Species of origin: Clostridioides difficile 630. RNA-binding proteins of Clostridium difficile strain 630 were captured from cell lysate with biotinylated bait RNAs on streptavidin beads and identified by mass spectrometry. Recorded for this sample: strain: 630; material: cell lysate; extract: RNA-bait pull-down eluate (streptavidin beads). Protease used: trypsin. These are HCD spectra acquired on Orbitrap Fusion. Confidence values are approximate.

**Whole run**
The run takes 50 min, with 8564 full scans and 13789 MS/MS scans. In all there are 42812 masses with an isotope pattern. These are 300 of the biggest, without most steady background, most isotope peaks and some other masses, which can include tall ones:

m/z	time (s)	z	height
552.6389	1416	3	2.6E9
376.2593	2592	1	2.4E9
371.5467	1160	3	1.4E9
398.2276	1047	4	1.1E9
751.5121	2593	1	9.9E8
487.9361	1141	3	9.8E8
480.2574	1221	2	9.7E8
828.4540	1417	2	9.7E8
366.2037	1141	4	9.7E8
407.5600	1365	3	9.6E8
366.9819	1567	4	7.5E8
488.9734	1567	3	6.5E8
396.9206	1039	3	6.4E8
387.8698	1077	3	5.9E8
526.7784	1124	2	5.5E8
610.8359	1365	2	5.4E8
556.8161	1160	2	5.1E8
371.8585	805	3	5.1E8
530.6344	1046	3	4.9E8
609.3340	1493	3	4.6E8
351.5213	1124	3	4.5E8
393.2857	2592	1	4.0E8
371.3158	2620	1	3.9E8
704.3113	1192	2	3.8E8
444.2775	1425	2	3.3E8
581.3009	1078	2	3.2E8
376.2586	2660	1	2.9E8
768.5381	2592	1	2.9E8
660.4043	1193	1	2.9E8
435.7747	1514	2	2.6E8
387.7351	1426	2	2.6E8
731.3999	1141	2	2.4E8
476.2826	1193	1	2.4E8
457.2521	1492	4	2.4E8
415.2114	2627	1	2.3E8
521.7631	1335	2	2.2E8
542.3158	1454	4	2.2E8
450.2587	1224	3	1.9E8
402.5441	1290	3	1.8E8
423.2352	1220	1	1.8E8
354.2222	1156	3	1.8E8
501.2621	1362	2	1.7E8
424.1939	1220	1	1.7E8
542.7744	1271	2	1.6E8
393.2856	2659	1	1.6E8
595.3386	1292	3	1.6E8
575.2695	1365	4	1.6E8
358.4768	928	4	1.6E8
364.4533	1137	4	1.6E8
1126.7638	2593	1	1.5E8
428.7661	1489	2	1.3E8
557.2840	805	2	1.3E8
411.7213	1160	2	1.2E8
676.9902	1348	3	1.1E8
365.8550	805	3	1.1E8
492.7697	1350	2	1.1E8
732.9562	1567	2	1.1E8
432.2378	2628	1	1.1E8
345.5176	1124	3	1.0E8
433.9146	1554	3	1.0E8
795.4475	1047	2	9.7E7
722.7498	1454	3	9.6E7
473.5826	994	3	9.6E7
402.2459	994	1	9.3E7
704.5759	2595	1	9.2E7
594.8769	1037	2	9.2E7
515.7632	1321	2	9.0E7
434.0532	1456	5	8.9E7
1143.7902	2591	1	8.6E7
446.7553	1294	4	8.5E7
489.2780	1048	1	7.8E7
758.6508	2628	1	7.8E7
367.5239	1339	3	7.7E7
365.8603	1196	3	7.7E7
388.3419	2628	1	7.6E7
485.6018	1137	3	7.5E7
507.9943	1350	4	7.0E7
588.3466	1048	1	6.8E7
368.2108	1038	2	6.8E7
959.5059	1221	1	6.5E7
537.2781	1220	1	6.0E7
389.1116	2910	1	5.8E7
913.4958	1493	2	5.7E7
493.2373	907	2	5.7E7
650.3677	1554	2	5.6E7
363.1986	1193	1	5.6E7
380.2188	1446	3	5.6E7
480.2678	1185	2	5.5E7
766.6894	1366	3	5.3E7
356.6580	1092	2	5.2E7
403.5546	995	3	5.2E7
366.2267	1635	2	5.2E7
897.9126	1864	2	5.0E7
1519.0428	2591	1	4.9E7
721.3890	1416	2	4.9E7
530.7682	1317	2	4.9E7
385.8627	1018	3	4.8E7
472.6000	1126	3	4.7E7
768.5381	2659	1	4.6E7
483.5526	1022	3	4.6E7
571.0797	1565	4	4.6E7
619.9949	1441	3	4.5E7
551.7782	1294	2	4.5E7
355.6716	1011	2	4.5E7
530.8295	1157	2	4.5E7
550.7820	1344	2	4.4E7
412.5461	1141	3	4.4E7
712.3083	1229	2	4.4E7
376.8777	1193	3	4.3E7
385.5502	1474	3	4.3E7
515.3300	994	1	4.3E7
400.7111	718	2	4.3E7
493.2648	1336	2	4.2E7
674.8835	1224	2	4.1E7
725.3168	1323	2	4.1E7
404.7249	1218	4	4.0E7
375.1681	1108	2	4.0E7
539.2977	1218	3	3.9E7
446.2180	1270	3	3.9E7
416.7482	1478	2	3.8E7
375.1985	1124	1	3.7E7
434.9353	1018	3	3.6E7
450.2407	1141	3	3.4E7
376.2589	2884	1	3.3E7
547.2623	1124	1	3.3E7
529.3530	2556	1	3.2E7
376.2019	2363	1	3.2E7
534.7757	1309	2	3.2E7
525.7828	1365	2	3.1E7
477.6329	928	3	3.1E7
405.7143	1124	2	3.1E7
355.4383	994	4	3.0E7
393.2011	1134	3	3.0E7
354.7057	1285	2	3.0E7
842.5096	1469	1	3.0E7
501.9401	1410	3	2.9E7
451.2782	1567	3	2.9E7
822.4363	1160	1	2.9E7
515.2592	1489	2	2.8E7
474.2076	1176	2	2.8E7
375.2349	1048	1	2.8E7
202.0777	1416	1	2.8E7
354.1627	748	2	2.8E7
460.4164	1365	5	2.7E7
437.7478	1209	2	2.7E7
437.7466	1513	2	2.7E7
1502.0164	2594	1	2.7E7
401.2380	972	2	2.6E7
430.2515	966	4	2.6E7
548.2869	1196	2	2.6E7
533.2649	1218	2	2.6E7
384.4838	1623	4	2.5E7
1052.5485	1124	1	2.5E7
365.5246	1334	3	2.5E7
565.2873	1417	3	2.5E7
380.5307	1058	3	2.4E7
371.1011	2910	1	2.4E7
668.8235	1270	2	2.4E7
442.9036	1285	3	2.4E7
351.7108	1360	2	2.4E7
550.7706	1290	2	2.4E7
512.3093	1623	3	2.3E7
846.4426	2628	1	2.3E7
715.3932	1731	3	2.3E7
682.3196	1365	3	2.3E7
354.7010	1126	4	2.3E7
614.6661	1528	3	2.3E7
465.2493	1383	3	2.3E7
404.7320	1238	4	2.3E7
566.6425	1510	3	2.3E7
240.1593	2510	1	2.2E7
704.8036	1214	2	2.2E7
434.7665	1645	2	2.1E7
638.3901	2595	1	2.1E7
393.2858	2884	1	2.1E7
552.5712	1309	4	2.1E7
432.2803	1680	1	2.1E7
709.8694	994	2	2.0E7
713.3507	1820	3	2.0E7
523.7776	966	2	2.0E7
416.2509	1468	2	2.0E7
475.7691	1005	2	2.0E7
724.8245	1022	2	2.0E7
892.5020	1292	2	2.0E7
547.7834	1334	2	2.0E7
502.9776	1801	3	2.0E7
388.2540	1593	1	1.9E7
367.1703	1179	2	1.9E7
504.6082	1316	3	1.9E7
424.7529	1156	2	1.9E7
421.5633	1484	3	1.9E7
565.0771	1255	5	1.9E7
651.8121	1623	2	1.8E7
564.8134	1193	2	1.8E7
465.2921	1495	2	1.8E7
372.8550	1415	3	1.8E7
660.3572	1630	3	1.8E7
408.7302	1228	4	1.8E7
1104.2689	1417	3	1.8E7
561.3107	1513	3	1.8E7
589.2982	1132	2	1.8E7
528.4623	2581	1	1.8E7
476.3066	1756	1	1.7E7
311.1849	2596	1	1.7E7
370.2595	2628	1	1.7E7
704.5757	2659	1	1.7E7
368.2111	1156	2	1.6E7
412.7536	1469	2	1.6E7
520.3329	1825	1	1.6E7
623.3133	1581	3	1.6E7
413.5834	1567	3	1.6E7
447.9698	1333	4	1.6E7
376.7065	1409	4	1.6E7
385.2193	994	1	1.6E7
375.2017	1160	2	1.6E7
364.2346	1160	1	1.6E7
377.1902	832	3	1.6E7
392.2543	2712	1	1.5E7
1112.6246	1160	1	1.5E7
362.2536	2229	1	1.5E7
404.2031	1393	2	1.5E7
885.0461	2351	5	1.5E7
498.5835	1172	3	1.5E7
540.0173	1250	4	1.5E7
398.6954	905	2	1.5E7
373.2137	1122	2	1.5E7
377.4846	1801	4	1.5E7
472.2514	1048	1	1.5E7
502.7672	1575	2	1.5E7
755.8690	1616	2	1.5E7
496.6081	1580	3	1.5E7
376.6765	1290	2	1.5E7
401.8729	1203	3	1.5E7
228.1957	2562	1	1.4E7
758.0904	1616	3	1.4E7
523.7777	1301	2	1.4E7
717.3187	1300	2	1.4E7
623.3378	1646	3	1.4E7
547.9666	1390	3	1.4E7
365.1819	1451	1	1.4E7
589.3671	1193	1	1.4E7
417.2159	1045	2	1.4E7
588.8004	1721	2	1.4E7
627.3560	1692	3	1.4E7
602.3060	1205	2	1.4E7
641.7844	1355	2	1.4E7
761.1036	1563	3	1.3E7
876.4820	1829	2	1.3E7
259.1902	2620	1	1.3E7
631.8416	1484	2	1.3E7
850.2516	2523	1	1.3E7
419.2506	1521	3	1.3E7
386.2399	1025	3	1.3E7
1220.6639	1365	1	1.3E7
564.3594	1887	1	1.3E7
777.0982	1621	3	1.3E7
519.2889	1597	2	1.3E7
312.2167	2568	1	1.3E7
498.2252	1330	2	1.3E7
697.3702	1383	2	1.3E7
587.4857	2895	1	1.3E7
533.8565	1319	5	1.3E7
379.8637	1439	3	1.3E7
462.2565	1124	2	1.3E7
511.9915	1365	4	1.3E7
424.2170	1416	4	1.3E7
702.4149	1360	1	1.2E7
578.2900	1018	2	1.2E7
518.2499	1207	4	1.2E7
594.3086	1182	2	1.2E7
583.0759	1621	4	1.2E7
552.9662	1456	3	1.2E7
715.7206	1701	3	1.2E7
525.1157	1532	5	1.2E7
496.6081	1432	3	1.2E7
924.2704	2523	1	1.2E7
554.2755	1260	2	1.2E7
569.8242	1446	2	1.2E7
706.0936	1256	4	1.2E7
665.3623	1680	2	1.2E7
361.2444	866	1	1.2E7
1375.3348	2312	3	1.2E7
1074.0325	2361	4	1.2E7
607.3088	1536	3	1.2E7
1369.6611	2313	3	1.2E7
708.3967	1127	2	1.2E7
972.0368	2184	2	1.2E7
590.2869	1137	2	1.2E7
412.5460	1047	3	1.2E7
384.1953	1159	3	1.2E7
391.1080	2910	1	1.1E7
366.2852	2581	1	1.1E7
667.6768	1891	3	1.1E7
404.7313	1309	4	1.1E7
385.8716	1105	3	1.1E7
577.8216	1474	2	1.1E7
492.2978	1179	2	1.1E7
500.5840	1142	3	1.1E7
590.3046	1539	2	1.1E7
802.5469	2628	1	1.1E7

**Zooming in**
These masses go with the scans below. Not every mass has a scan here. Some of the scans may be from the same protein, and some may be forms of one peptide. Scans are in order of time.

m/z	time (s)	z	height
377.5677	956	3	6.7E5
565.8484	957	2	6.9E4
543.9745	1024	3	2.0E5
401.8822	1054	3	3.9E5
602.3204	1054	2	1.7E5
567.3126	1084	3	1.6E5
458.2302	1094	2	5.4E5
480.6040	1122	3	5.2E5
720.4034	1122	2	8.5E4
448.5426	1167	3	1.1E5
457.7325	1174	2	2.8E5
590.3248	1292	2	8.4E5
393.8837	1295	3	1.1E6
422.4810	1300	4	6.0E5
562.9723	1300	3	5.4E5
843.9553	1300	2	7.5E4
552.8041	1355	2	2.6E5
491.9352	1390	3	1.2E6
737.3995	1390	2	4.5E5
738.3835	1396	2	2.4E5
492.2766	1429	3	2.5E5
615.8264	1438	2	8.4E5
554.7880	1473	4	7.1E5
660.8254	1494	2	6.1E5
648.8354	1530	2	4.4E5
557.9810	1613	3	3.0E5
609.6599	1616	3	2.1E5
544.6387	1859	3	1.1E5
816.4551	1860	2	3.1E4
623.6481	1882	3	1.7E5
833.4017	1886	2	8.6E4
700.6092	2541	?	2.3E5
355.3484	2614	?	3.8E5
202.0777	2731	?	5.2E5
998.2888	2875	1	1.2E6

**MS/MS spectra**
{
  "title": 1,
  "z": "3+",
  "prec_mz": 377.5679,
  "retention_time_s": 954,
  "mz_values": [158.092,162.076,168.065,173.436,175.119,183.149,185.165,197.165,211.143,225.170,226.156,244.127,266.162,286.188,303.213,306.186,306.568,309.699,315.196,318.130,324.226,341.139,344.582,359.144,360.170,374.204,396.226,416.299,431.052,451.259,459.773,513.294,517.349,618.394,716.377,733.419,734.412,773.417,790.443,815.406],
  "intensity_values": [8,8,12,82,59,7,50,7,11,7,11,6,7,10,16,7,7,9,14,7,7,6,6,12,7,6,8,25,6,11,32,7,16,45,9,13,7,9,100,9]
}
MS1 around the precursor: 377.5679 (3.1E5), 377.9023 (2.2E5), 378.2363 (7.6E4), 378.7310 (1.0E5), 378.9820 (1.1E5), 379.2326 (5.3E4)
Peaks accounted for:
790.443  y7
175.119  y1
185.165  a2
618.394  y5
459.773  y8++
416.299  y3
303.213  y2
517.349  y4
733.419  y6
451.259  y8-NH3++
286.188  y2-NH3
773.417  y7-NH3
309.699  y5++
158.092  y1-NH3
324.226  b3-NH3
318.130  internal-DTT
Best hit: VIKGDTTLKR (0.99)
Source protein: Recombinase Tn1549-like, CTn2-Orf34 (CD630_04360, Q188M4)

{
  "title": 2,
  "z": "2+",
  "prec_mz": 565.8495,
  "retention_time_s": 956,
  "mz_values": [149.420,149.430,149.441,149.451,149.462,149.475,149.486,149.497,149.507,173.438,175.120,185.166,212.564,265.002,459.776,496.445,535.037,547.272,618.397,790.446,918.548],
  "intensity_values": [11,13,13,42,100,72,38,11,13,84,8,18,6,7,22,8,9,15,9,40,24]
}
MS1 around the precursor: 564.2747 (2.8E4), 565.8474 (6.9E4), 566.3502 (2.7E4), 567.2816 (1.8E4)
Same neutral mass as scan 1, in a different charge state and at about the same time. Shared peaks include scan 1's y1, y5, y7 and y8++.
Peaks accounted for:
790.446  y7
918.548  y8
459.776  y8++
185.166  a2
618.397  y5
175.120  y1
Best hit: VIKGDTTLKR (0.90)
Source protein: Recombinase Tn1549-like, CTn2-Orf34 (CD630_04360, Q188M4)

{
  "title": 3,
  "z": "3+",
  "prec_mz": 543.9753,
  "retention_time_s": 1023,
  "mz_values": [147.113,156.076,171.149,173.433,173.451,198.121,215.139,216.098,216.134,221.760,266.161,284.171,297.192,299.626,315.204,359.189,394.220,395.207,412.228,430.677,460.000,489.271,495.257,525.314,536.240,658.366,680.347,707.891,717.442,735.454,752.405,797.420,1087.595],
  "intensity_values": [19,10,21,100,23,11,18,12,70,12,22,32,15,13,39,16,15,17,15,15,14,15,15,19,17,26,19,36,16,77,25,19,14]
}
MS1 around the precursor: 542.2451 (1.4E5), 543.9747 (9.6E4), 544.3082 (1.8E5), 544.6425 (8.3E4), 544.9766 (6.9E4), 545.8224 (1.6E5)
Peaks accounted for:
735.454  y6
216.134  b2
315.204  b3
707.891  y12++
284.171  y2
658.366  y11++
266.161  y2-H2O
147.113  y1
525.314  y4
395.207  y3-NH3
297.192  b3-H2O
412.228  y3
394.220  y3-H2O
1087.595  y9
216.098  internal-TN
198.121  b2-H2O
Best hit: SKVVETNHPLIQHK (0.99)
Source protein: Uracil phosphoribosyltransferase (upp, Q180X8)

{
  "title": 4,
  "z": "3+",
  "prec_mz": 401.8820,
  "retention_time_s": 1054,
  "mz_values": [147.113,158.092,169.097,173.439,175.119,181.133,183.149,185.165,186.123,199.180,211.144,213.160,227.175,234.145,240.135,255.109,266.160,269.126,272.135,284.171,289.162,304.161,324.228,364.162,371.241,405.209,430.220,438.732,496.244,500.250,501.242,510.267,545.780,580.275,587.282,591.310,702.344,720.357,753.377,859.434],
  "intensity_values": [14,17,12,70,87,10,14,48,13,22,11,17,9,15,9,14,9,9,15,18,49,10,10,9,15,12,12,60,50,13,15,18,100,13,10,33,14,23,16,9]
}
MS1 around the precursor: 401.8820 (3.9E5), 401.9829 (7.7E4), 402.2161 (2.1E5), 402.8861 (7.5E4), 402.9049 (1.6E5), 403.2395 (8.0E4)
Peaks accounted for:
545.780  y9++
175.119  y1
438.732  y7++
496.244  y8++
185.165  a2
591.310  y5
720.357  y6
158.092  y1-NH3
213.160  b2
272.135  internal-DR
702.344  y6-H2O
500.250  internal-VDRE
405.209  y3
430.220  y7-NH3++
304.161  y2
859.434  y7-NH3
Best hit: IVDRESVTER (0.99)
Source protein: Transcriptional regulator, LacI family (ccpA, Q18AR8)

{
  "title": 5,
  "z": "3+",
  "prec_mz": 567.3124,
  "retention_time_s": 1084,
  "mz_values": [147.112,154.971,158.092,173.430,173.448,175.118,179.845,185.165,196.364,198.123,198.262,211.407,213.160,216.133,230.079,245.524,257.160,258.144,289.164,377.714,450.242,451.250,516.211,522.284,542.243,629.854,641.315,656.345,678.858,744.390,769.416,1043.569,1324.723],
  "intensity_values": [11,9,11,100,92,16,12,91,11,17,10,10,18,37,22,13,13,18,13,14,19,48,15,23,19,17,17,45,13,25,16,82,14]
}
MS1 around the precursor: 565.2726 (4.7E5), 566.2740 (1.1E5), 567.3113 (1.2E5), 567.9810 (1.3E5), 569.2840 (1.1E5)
Peaks accounted for:
185.165  a2
1043.569  y9
744.390  y13++
522.284  y9++
542.243  internal-PVTDE
213.160  b2
258.144  y2-NH3
641.315  internal-PVTDEV
629.854  y11++
377.714  b7++
678.858  y12-NH3++
257.160  y2-H2O
147.112  y1
Best hit: VINDSKPVTDEVKQK (0.90)
Source protein: Transcriptional regulator, LacI family (ccpA, Q18AR8)

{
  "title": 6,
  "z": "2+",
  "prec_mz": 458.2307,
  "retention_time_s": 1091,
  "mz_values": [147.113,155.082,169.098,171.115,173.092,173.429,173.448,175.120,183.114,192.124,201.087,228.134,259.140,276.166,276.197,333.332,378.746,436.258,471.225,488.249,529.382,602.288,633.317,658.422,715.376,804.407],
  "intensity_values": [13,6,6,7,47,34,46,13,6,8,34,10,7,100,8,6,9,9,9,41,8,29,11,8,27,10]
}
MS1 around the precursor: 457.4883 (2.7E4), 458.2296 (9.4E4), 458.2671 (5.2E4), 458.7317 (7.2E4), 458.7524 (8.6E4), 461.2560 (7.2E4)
Peaks accounted for:
276.166  y2
173.092  a2
488.249  y4
201.087  b2
602.288  y5
715.376  y6
175.120  y1
228.134  internal-IN
471.225  y4-NH3
259.140  y2-NH3
Best hit: AEINPDTR (0.99)
Source protein: Small ribosomal subunit protein uS13 (rpsM, Q18CI0)

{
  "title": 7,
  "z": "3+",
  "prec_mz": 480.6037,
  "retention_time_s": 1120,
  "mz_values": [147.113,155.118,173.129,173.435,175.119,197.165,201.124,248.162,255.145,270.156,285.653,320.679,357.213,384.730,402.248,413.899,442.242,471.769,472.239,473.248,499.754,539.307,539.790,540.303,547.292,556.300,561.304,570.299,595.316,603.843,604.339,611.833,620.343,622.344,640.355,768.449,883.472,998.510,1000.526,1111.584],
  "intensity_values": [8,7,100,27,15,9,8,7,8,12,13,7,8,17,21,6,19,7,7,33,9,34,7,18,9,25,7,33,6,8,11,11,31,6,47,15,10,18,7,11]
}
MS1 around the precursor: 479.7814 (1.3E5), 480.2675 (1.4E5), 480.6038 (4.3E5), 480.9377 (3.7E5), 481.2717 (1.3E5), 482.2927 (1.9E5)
Peaks accounted for:
173.129  a2
640.355  y5
539.307  y4
620.343  y10++
556.300  y9++
402.248  y3
442.242  y7++
998.510  y8
540.303  b5-NH3
384.730  y6++
175.119  y1
768.449  y6
270.156  y4++
611.833  y10-NH3++
1111.584  y9
883.472  y7
499.754  y8++
547.292  y9-H2O++
357.213  internal-KLD
201.124  b2
472.239  internal-KLDD
320.679  y5++
622.344  y5-H2O
413.899  y10+++
Best hit: SIKLDDKTHNLR (0.99)
Source protein: MrfA-like Zn-binding domain-containing protein (CD630_31500, Q184Z0)

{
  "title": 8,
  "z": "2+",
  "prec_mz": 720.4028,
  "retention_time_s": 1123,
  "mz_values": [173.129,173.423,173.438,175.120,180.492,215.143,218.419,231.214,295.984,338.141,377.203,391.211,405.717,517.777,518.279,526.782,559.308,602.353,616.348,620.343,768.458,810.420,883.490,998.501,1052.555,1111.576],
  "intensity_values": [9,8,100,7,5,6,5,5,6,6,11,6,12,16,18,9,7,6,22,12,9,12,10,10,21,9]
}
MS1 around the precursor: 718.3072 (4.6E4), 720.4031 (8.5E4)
Same neutral mass as scan 7, in a different charge state and at about the same time. Recurring here: that scan's y1, y6, y7, y8, y9 and y10++.
Peaks accounted for:
620.343  y10++
998.501  y8
883.490  y7
1111.576  y9
768.458  y6
173.129  a2
175.120  y1
Best hit: SIKLDDKTHNLR (0.99)
Source protein: MrfA-like Zn-binding domain-containing protein (CD630_31500, Q184Z0)

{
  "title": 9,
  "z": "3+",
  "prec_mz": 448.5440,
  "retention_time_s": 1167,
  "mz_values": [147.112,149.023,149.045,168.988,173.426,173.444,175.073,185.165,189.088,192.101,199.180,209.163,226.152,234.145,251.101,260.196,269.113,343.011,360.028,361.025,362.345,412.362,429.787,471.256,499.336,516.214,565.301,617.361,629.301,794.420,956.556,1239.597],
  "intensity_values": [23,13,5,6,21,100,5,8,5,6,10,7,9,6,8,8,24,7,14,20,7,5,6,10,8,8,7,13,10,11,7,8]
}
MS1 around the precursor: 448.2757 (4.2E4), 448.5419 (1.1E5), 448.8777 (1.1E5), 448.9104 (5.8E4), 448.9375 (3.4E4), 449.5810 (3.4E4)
Peaks accounted for: no assignments
Best hit: unassigned

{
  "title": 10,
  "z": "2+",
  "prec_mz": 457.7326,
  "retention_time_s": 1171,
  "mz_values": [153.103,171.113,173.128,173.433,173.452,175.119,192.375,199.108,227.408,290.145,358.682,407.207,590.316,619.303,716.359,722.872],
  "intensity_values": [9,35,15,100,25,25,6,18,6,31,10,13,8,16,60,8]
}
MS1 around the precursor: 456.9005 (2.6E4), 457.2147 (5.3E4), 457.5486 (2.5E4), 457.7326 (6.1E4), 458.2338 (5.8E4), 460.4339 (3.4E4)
Peaks accounted for:
716.359  y6
171.113  a2
290.145  y2
175.119  y1
199.108  b2
619.303  y5
407.207  y7++
358.682  y6++
Best hit: TPPTIDDR (0.99)
Source protein: MrfA-like Zn-binding domain-containing protein (CD630_31500, Q184Z0)

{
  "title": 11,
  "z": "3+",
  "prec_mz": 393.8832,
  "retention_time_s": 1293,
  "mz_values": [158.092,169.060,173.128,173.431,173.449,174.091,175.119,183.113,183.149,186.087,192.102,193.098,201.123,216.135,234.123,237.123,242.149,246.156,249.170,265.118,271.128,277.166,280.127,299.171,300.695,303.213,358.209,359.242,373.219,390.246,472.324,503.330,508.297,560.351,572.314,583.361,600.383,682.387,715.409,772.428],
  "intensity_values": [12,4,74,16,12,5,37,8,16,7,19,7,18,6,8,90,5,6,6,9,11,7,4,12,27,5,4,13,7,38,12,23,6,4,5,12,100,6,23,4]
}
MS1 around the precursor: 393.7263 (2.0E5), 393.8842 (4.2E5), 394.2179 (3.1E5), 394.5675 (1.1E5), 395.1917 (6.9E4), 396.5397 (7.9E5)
Peaks accounted for:
600.383  y5
237.123  a2
173.128  internal-TV-CO
390.246  y3
175.119  y1
300.695  y5++
503.330  y4
715.409  y6
201.123  internal-TV
158.092  y1-NH3
583.361  y5-NH3
265.118  b2
183.113  internal-TV-H2O
373.219  y3-NH3
216.135  internal-SK
303.213  y2
358.209  y6++
Best hit: TYTVDPISKR (0.99)
Source protein: Recombinase Tn1549-like, CTn2-Orf34 (CD630_04360, Q188M4)

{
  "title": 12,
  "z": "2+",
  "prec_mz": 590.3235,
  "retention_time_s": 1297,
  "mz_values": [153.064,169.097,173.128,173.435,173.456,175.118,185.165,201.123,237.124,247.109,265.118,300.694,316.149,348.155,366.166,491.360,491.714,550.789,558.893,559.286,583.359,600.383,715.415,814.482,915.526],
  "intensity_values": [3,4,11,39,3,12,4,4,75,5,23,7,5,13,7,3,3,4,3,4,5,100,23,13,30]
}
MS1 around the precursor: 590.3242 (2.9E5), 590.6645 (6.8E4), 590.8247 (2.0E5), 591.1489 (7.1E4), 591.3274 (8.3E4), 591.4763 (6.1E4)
The same neutral mass as scan 11, at another charge and at about the same time. Shared peaks include scan 11's b2, y1, y5, y5++ and y6.
Peaks accounted for:
600.383  y5
237.124  a2
915.526  y8
715.415  y6
265.118  b2
814.482  y7
348.155  b3-H2O
175.118  y1
173.128  internal-TV-CO
300.694  y5++
366.166  b3
583.359  y5-NH3
247.109  b2-H2O
316.149  internal-TVD
201.123  internal-TV
Best hit: TYTVDPISKR (0.99)
Source protein: Recombinase Tn1549-like, CTn2-Orf34 (CD630_04360, Q188M4)

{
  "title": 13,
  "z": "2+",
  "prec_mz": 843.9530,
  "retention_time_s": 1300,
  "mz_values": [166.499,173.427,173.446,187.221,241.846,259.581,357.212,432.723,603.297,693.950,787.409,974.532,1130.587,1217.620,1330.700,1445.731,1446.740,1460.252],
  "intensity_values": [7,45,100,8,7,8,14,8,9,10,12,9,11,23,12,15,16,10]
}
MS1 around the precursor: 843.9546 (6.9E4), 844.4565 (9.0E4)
Peaks accounted for:
1217.620  y10
1446.740  y12 M+1
1445.731  y12
357.212  b3
787.409  y13++
1330.700  y11
1130.587  y9
Best hit: IKDLSEDQVNELRK (0.90)
Source protein: Small ribosomal subunit protein uS13 (rpsM, Q18CI0)

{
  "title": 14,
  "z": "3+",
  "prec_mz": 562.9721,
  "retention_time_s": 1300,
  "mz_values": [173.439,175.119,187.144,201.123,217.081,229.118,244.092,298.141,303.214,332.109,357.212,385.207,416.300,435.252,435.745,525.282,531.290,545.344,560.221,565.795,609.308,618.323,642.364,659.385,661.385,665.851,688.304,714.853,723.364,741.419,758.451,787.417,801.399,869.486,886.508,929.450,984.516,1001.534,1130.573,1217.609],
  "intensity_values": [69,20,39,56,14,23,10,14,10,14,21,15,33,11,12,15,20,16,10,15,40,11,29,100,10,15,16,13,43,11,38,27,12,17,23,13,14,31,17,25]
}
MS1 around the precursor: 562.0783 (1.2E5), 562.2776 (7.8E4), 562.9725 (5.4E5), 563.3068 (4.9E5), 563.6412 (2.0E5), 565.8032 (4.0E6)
The same neutral mass as scan 13, at another charge and at about the same time. The peaks in common include that scan's b3, y9, y10 and y13++.
Peaks accounted for:
659.385  y5
201.123  internal-LS
723.364  y12++
609.308  y10++
758.451  y6
416.300  y3
1001.534  y8
642.364  y5-NH3
787.417  y13++
1217.609  y10
229.118  internal-DL
886.508  y7
357.212  b3
1130.573  y9
869.486  y7-NH3
545.344  y4
665.851  y11++
565.795  y9++
217.081  internal-SE
984.516  y8-NH3
332.109  internal-SED
714.853  y12-NH3++
929.450  b8
801.399  b7
435.252  y7-NH3++
741.419  y6-NH3
244.092  internal-DQ
303.214  y2
Best hit: IKDLSEDQVNELRK (0.99)
Source protein: Small ribosomal subunit protein uS13 (rpsM, Q18CI0)

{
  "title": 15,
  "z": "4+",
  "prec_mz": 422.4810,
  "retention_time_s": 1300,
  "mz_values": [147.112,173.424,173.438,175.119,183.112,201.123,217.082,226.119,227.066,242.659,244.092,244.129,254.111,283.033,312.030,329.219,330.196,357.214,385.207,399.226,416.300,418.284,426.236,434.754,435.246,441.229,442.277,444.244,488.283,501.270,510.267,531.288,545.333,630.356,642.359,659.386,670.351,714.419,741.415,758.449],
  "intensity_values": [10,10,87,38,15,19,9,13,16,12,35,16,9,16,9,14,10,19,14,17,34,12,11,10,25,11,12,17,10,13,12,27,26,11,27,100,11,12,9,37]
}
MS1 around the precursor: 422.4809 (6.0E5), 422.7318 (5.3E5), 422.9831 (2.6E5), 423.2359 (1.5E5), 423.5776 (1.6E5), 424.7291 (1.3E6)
Same neutral mass as scan 14, in a different charge state and at about the same time. Shared peaks include that scan's b3, y3, y4, y5 and y6.
Peaks accounted for:
659.386  y5
758.449  y6
244.092  internal-DQ
416.300  y3
642.359  y5-NH3
545.333  y4
435.246  y7-NH3++
357.214  b3
201.123  internal-LS
444.244  y11+++
244.129  internal-KD
183.112  internal-LS-H2O
329.219  a3
501.270  y8++
330.196  y5++
147.112  y1
434.754  y7-H2O++
741.415  y6-NH3
217.082  internal-SE
Best hit: IKDLSEDQVNELRK (0.98)
Source protein: Small ribosomal subunit protein uS13 (rpsM, Q18CI0)

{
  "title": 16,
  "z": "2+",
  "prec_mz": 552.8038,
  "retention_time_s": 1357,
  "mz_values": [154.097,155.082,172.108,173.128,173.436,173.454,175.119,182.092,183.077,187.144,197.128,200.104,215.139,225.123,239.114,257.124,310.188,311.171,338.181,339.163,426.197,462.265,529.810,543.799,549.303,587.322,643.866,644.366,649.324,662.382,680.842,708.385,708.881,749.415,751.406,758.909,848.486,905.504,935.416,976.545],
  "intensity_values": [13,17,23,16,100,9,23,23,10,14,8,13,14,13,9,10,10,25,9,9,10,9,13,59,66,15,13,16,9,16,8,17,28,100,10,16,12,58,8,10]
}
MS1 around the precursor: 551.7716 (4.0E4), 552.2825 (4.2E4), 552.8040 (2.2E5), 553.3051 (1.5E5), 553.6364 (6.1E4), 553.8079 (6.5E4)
Peaks accounted for:
749.415  y7
549.303  y5
543.799  precursor-H2O++
905.504  y9
182.092  b2-H2O
175.119  y1
172.108  a2
644.366  y6-H2O
662.382  y6
200.104  b2
848.486  y8
183.077  b2-NH3
257.124  b3
976.545  y10
426.197  b5-NH3
462.265  y4
239.114  b3-H2O
339.163  b4-NH3
338.181  b4-H2O
Best hit: QAGVSISTVSR (0.99)
Source protein: Transcriptional regulator, LacI family (ccpA, Q18AR8)

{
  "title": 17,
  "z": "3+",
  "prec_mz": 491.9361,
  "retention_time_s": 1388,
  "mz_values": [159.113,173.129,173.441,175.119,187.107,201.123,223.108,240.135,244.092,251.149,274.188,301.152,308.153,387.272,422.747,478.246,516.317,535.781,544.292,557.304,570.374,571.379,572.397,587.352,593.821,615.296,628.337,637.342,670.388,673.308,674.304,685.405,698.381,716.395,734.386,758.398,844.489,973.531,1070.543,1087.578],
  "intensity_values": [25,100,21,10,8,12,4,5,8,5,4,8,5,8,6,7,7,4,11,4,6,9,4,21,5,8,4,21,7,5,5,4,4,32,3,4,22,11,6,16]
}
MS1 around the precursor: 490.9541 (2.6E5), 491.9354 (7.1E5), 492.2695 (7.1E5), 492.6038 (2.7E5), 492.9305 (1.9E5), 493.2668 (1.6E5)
Peaks accounted for:
173.129  a2
716.395  y6
159.113  internal-SV-CO
844.489  y7
637.342  y11++
587.352  y5
1087.578  y9
201.123  b2
544.292  y9++
973.531  y8
175.119  y1
244.092  internal-NE
301.152  internal-SVN
387.272  y3
187.107  internal-SV
516.317  y4
1070.543  y9-NH3
422.747  y7++
593.821  y10++
535.781  y9-NH3++
698.381  y6-H2O
758.398  b7
628.337  y11-H2O++
274.188  y2
Best hit: SISVNEKEAEIVR (0.99)
Source protein: Recombinase Tn1549-like, CTn2-Orf34 (CD630_04360, Q188M4)

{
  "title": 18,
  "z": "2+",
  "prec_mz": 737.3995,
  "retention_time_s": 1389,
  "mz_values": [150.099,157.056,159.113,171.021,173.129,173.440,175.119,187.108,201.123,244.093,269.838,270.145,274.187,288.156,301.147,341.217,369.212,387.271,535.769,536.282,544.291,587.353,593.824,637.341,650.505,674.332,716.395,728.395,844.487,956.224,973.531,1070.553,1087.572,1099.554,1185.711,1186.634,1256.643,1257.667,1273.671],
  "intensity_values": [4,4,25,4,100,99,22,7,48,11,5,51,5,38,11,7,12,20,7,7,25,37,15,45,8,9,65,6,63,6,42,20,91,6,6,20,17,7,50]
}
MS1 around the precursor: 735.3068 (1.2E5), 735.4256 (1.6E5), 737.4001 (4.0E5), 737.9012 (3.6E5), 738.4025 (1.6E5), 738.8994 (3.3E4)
Same neutral mass as scan 17, at another charge and at about the same time. Shared peaks include scan 17's y5, y6, y7, y8, y9, y9++, y10++ and y11++.
Peaks accounted for:
173.129  a2
1087.572  y9
716.395  y6
844.487  y7
270.145  b3-H2O
1273.671  y11
201.123  b2
637.341  y11++
973.531  y8
288.156  b3
587.353  y5
544.291  y9++
159.113  internal-SV-CO
175.119  y1
1186.634  y10
1070.553  y9-NH3
387.271  y3
1256.643  y11-NH3
593.824  y10++
369.212  b4-H2O
244.093  internal-NE
187.108  internal-SV
728.395  precursor-H2O++
274.187  y2
Best hit: SISVNEKEAEIVR (0.99)
Source protein: Recombinase Tn1549-like, CTn2-Orf34 (CD630_04360, Q188M4)

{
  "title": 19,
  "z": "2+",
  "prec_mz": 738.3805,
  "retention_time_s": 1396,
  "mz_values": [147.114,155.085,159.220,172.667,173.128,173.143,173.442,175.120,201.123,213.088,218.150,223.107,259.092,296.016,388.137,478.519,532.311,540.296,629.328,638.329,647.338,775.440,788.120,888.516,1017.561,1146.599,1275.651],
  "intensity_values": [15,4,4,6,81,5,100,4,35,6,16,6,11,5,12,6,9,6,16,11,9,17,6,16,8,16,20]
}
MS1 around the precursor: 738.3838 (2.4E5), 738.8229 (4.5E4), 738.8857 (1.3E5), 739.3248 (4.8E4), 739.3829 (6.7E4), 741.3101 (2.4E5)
Peaks accounted for:
173.128  a2
201.123  b2
1275.651  y11
775.440  y7
1146.599  y10
218.150  y2
629.328  y6-H2O
888.516  y8
147.114  y1
388.137  internal-EEE
259.092  internal-EE
638.329  y11++
647.338  y6
532.311  y5
1017.561  y9
Best hit: TVEEELKDNSLAK (0.99)
Source protein: Recombinase Tn1549-like, CTn2-Orf34 (CD630_04360, Q188M4)

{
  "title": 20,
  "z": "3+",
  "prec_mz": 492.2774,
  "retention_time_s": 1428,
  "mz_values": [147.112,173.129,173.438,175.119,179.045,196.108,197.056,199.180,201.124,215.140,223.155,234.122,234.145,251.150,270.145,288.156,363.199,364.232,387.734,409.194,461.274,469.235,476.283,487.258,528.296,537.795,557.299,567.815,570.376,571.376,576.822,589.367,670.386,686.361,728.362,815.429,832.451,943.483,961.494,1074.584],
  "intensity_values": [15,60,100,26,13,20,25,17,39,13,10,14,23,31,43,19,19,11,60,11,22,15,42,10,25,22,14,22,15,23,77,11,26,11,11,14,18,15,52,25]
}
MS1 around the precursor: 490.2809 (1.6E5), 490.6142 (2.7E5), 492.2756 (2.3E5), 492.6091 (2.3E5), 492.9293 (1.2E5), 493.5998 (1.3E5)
Peaks accounted for:
173.129  a2
961.494  y8
270.145  b3-H2O
201.124  b2
1074.584  y9
234.145  y2
461.274  y4
537.795  y9++
288.156  b3
832.451  y7
943.483  y8-H2O
147.112  y1
815.429  y7-NH3
589.367  y5
Best hit: ISSLLEENKNLSK (0.99)
Source protein: Alanine--tRNA ligase (alaS, Q18BE7)

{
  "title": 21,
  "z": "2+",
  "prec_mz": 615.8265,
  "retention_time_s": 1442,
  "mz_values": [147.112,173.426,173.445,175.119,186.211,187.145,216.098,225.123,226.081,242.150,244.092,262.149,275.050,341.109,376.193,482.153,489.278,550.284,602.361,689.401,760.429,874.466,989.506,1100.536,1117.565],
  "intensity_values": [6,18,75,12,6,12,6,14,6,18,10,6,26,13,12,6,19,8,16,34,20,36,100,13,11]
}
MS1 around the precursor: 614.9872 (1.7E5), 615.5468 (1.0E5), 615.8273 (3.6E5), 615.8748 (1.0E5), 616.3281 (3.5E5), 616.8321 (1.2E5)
Peaks accounted for:
989.506  y9
874.466  y8
689.401  y6
760.429  y7
489.278  y4
242.150  b2
602.361  y5
225.123  b2-NH3
1100.536  y10-NH3
376.193  y3
175.119  y1
1117.565  y10
244.092  internal-QD
550.284  y10-H2O++
216.098  internal-QD-CO
262.149  y2
Best hit: IQDNASILNSR (0.99)
Source protein: MrfA-like Zn-binding domain-containing protein (CD630_31500, Q184Z0)

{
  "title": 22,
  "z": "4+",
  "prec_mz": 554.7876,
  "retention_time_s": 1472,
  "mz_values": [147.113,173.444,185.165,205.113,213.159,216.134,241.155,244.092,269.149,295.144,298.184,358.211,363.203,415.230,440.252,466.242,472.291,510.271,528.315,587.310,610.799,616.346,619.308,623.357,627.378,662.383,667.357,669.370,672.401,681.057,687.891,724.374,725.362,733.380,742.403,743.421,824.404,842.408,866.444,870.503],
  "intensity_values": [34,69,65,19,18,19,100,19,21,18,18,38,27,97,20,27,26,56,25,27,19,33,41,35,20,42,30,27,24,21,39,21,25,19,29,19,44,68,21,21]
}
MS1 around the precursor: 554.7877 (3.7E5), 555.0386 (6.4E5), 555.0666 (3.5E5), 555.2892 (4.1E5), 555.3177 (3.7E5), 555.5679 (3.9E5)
Peaks accounted for: no assignments
Best hit: no peptide assigned

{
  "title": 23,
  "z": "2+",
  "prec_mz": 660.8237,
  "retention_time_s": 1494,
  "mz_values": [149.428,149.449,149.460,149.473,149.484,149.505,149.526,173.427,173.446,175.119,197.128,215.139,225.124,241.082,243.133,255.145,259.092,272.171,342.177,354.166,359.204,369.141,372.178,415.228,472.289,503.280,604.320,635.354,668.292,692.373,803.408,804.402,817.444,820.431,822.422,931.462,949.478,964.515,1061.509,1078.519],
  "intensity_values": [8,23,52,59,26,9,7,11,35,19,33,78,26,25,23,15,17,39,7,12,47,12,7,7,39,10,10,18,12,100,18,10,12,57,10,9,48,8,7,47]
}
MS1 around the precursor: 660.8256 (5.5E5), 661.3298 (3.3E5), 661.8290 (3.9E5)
Peaks accounted for:
692.373  y6
215.139  a2
820.431  y7
949.478  y8
359.204  y3
1078.519  y9
472.289  y4
272.171  y2
225.124  b2-H2O
241.082  internal-EE-H2O
243.133  b2
175.119  y1
635.354  y5
803.408  y7-NH3
259.092  internal-EE
255.145  y2-NH3
668.292  b6-H2O
354.166  b3-H2O
931.462  y8-H2O
372.178  b3
342.177  y3-NH3
Best hit: ELEEQGYLSPR (0.99)
Source protein: Recombinase Tn1549-like, CTn2-Orf34 (CD630_04360, Q188M4)

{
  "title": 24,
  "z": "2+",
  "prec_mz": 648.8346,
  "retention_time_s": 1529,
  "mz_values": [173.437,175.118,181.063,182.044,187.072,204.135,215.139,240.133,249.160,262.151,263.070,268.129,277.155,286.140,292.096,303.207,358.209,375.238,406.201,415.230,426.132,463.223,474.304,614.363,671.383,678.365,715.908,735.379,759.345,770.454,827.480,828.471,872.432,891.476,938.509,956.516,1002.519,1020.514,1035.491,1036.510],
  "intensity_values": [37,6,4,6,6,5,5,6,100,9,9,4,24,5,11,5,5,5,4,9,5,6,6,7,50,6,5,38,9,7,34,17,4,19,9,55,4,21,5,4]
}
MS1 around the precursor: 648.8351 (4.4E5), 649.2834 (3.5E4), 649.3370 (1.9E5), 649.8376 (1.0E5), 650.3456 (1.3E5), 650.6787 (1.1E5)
Peaks accounted for:
249.160  a2
956.516  y10-CH4SO
671.383  y7-CH4SO
735.379  y7
277.155  b2
1020.514  y10
891.476  y9
262.151  y2
770.454  y8-CH4SO
614.363  y6-CH4SO
474.304  y4
175.118  y1
463.223  b4
187.072  internal-EG
678.365  y6
375.238  y3
358.209  y3-NH3
286.140  internal-EGV
406.201  b3
1002.519  y10-H2O
268.129  internal-EGV-H2O
Best hit: YIEGVGGM[Oxidation]VISR (0.99)
Source protein: Recombinase Tn1549-like, CTn2-Orf34 (CD630_04360, Q188M4)

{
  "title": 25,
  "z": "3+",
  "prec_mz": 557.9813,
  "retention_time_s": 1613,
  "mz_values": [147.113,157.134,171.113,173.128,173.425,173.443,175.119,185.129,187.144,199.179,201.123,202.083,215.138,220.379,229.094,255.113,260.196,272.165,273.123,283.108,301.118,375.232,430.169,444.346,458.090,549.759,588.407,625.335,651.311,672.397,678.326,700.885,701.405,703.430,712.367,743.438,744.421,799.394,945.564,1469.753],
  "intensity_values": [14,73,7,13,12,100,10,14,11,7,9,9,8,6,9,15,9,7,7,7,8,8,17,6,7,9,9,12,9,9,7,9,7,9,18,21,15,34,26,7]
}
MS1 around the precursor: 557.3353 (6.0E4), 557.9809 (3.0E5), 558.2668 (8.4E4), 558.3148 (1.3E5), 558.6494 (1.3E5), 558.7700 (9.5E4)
Peaks accounted for:
157.134  a2
945.564  y8
430.169  internal-SNNN
185.129  b2
147.113  y1
187.144  y3++
703.430  y6
260.196  y2
588.407  y5
700.885  y12++
272.165  b3
Best hit: ALSNNNIELDKSLIK (0.99)
Source protein: Transcriptional regulator, LacI family (ccpA, Q18AR8)

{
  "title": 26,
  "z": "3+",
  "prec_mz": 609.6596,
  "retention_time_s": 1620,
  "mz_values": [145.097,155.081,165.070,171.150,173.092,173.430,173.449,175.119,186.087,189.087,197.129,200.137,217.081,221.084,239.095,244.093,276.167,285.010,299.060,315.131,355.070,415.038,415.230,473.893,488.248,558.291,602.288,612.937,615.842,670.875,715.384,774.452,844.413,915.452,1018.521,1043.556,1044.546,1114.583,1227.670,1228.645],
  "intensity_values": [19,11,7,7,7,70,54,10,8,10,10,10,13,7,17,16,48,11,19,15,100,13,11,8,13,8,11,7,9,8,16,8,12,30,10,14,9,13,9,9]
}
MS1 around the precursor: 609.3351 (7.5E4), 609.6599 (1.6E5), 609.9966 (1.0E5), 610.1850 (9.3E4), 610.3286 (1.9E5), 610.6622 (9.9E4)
Relative to scan 6, this peptide measures about 911.51 Da heavier. The peaks in common include scan 6's y1, y2, y4 and y5.
Peaks accounted for:
276.167  y2
915.452  y8
145.097  a2
315.131  internal-ANE
1043.556  y9
1114.583  y10
488.248  y4
844.413  y7
602.288  y5
155.081  b2-H2O
175.119  y1
1227.670  y11
670.875  y12++
173.092  b2
Best hit: ATANEILAKAEINPDTR (0.99)
Source protein: Small ribosomal subunit protein uS13 (rpsM, Q18CI0)

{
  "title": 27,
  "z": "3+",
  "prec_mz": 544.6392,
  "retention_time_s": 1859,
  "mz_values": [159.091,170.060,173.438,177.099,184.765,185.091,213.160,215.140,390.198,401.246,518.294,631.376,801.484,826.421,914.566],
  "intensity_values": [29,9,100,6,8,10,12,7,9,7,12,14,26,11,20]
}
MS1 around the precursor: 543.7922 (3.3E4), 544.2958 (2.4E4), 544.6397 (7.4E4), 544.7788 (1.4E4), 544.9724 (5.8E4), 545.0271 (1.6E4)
Peaks accounted for:
159.091  imm W
801.484  y7
914.566  y8
631.376  y5
213.160  internal-VL
518.294  y4
390.198  y3
401.246  y7++
Best hit: WTETTVLGIIKNEK (0.90)
Source protein: Recombinase Tn1549-like, CTn2-Orf34 (CD630_04360, Q188M4)

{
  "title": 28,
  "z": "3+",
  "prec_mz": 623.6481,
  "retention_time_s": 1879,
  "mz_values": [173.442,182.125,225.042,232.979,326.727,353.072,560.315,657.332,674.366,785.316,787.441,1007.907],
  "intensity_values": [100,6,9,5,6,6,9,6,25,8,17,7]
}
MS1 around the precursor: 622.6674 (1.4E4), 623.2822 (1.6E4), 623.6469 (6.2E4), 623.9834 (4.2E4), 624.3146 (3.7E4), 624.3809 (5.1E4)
Peaks accounted for:
674.366  y6
787.441  y7
560.315  y5
785.316  b7
657.332  y6-NH3
Best hit: QGM[Oxidation]HDSLPSILNSALNR (0.90)
Source protein: MrfA-like Zn-binding domain-containing protein (CD630_31500, Q184Z0)

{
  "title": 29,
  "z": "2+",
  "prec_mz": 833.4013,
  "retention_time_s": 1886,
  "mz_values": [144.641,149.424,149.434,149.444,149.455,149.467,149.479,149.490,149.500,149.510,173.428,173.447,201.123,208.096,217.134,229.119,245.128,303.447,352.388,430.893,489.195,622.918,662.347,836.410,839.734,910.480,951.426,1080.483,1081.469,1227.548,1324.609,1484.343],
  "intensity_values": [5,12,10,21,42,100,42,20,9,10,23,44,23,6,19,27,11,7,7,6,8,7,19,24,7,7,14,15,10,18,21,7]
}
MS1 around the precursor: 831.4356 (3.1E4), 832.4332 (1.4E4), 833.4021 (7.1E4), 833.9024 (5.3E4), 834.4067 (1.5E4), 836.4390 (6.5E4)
Peaks accounted for:
229.119  b2
836.410  y8
201.123  a2
1324.609  y12
662.347  y6
1227.548  y11
1080.483  y10
951.426  y9
489.195  internal-PFED
Best hit: DLLPFEDSSPSTTTR (0.99)
Source protein: MrfA-like Zn-binding domain-containing protein (CD630_31500, Q184Z0)

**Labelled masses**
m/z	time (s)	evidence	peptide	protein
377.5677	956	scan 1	VIKGDTTLKR	Recombinase Tn1549-like, CTn2-Orf34 (Q188M4)
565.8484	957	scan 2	VIKGDTTLKR	Recombinase Tn1549-like, CTn2-Orf34 (Q188M4)
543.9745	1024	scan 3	SKVVETNHPLIQHK	upp
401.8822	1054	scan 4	IVDRESVTER	ccpA
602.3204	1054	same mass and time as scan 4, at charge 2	IVDRESVTER	ccpA
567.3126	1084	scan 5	VINDSKPVTDEVKQK	ccpA
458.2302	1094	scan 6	AEINPDTR	rpsM
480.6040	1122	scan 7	SIKLDDKTHNLR	MrfA-like Zn-binding domain-containing protein (Q184Z0)
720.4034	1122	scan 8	SIKLDDKTHNLR	MrfA-like Zn-binding domain-containing protein (Q184Z0)
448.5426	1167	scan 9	not assigned	-
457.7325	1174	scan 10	TPPTIDDR	MrfA-like Zn-binding domain-containing protein (Q184Z0)
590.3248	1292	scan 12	TYTVDPISKR	Recombinase Tn1549-like, CTn2-Orf34 (Q188M4)
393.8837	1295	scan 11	TYTVDPISKR	Recombinase Tn1549-like, CTn2-Orf34 (Q188M4)
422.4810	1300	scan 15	IKDLSEDQVNELRK	rpsM
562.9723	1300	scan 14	IKDLSEDQVNELRK	rpsM
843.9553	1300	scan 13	IKDLSEDQVNELRK	rpsM
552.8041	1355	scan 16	QAGVSISTVSR	ccpA
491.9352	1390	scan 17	SISVNEKEAEIVR	Recombinase Tn1549-like, CTn2-Orf34 (Q188M4)
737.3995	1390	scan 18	SISVNEKEAEIVR	Recombinase Tn1549-like, CTn2-Orf34 (Q188M4)
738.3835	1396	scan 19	TVEEELKDNSLAK	Recombinase Tn1549-like, CTn2-Orf34 (Q188M4)
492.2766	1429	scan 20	ISSLLEENKNLSK	alaS
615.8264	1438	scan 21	IQDNASILNSR	MrfA-like Zn-binding domain-containing protein (Q184Z0)
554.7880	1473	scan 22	not assigned	-
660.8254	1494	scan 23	ELEEQGYLSPR	Recombinase Tn1549-like, CTn2-Orf34 (Q188M4)
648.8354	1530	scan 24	YIEGVGGM[Oxidation]VISR	Recombinase Tn1549-like, CTn2-Orf34 (Q188M4)
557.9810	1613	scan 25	ALSNNNIELDKSLIK	ccpA
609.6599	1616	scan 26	ATANEILAKAEINPDTR	rpsM
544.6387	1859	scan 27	WTETTVLGIIKNEK	Recombinase Tn1549-like, CTn2-Orf34 (Q188M4)
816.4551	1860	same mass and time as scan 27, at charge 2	WTETTVLGIIKNEK	Recombinase Tn1549-like, CTn2-Orf34 (Q188M4)
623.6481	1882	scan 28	QGM[Oxidation]HDSLPSILNSALNR	MrfA-like Zn-binding domain-containing protein (Q184Z0)
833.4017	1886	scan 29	DLLPFEDSSPSTTTR	MrfA-like Zn-binding domain-containing protein (Q184Z0)
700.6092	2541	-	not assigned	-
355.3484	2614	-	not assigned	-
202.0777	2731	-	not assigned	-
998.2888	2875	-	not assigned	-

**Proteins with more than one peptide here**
- Scans 1, 2, 11, 12, 17, 18, 19, 23, 24 and 27: 7 peptides of Recombinase Tn1549-like, CTn2-Orf34 (CD630_04360, Q188M4). These scans cover residues 7-16, 195-207, 213-235, 240-253, 263-272 and 409-421 of its 588 residues.
- Scans 4, 5, 16 and 25: 4 peptides of Transcriptional regulator, LacI family (ccpA, Q18AR8). These scans cover residues 13-38, 205-219 and 327-336 of its 338 residues.
- Scans 6, 13, 14, 15 and 26: 3 peptides of Small ribosomal subunit protein uS13 (rpsM, Q18CI0). These scans cover residues 28-58 of its 123 residues.
- Scans 7, 8, 10, 21, 28 and 29: 5 peptides of MrfA-like Zn-binding domain-containing protein (CD630_31500, Q184Z0). These scans cover residues 2-13, 64-71, 324-338, 463-473 and 554-570 of its 637 residues.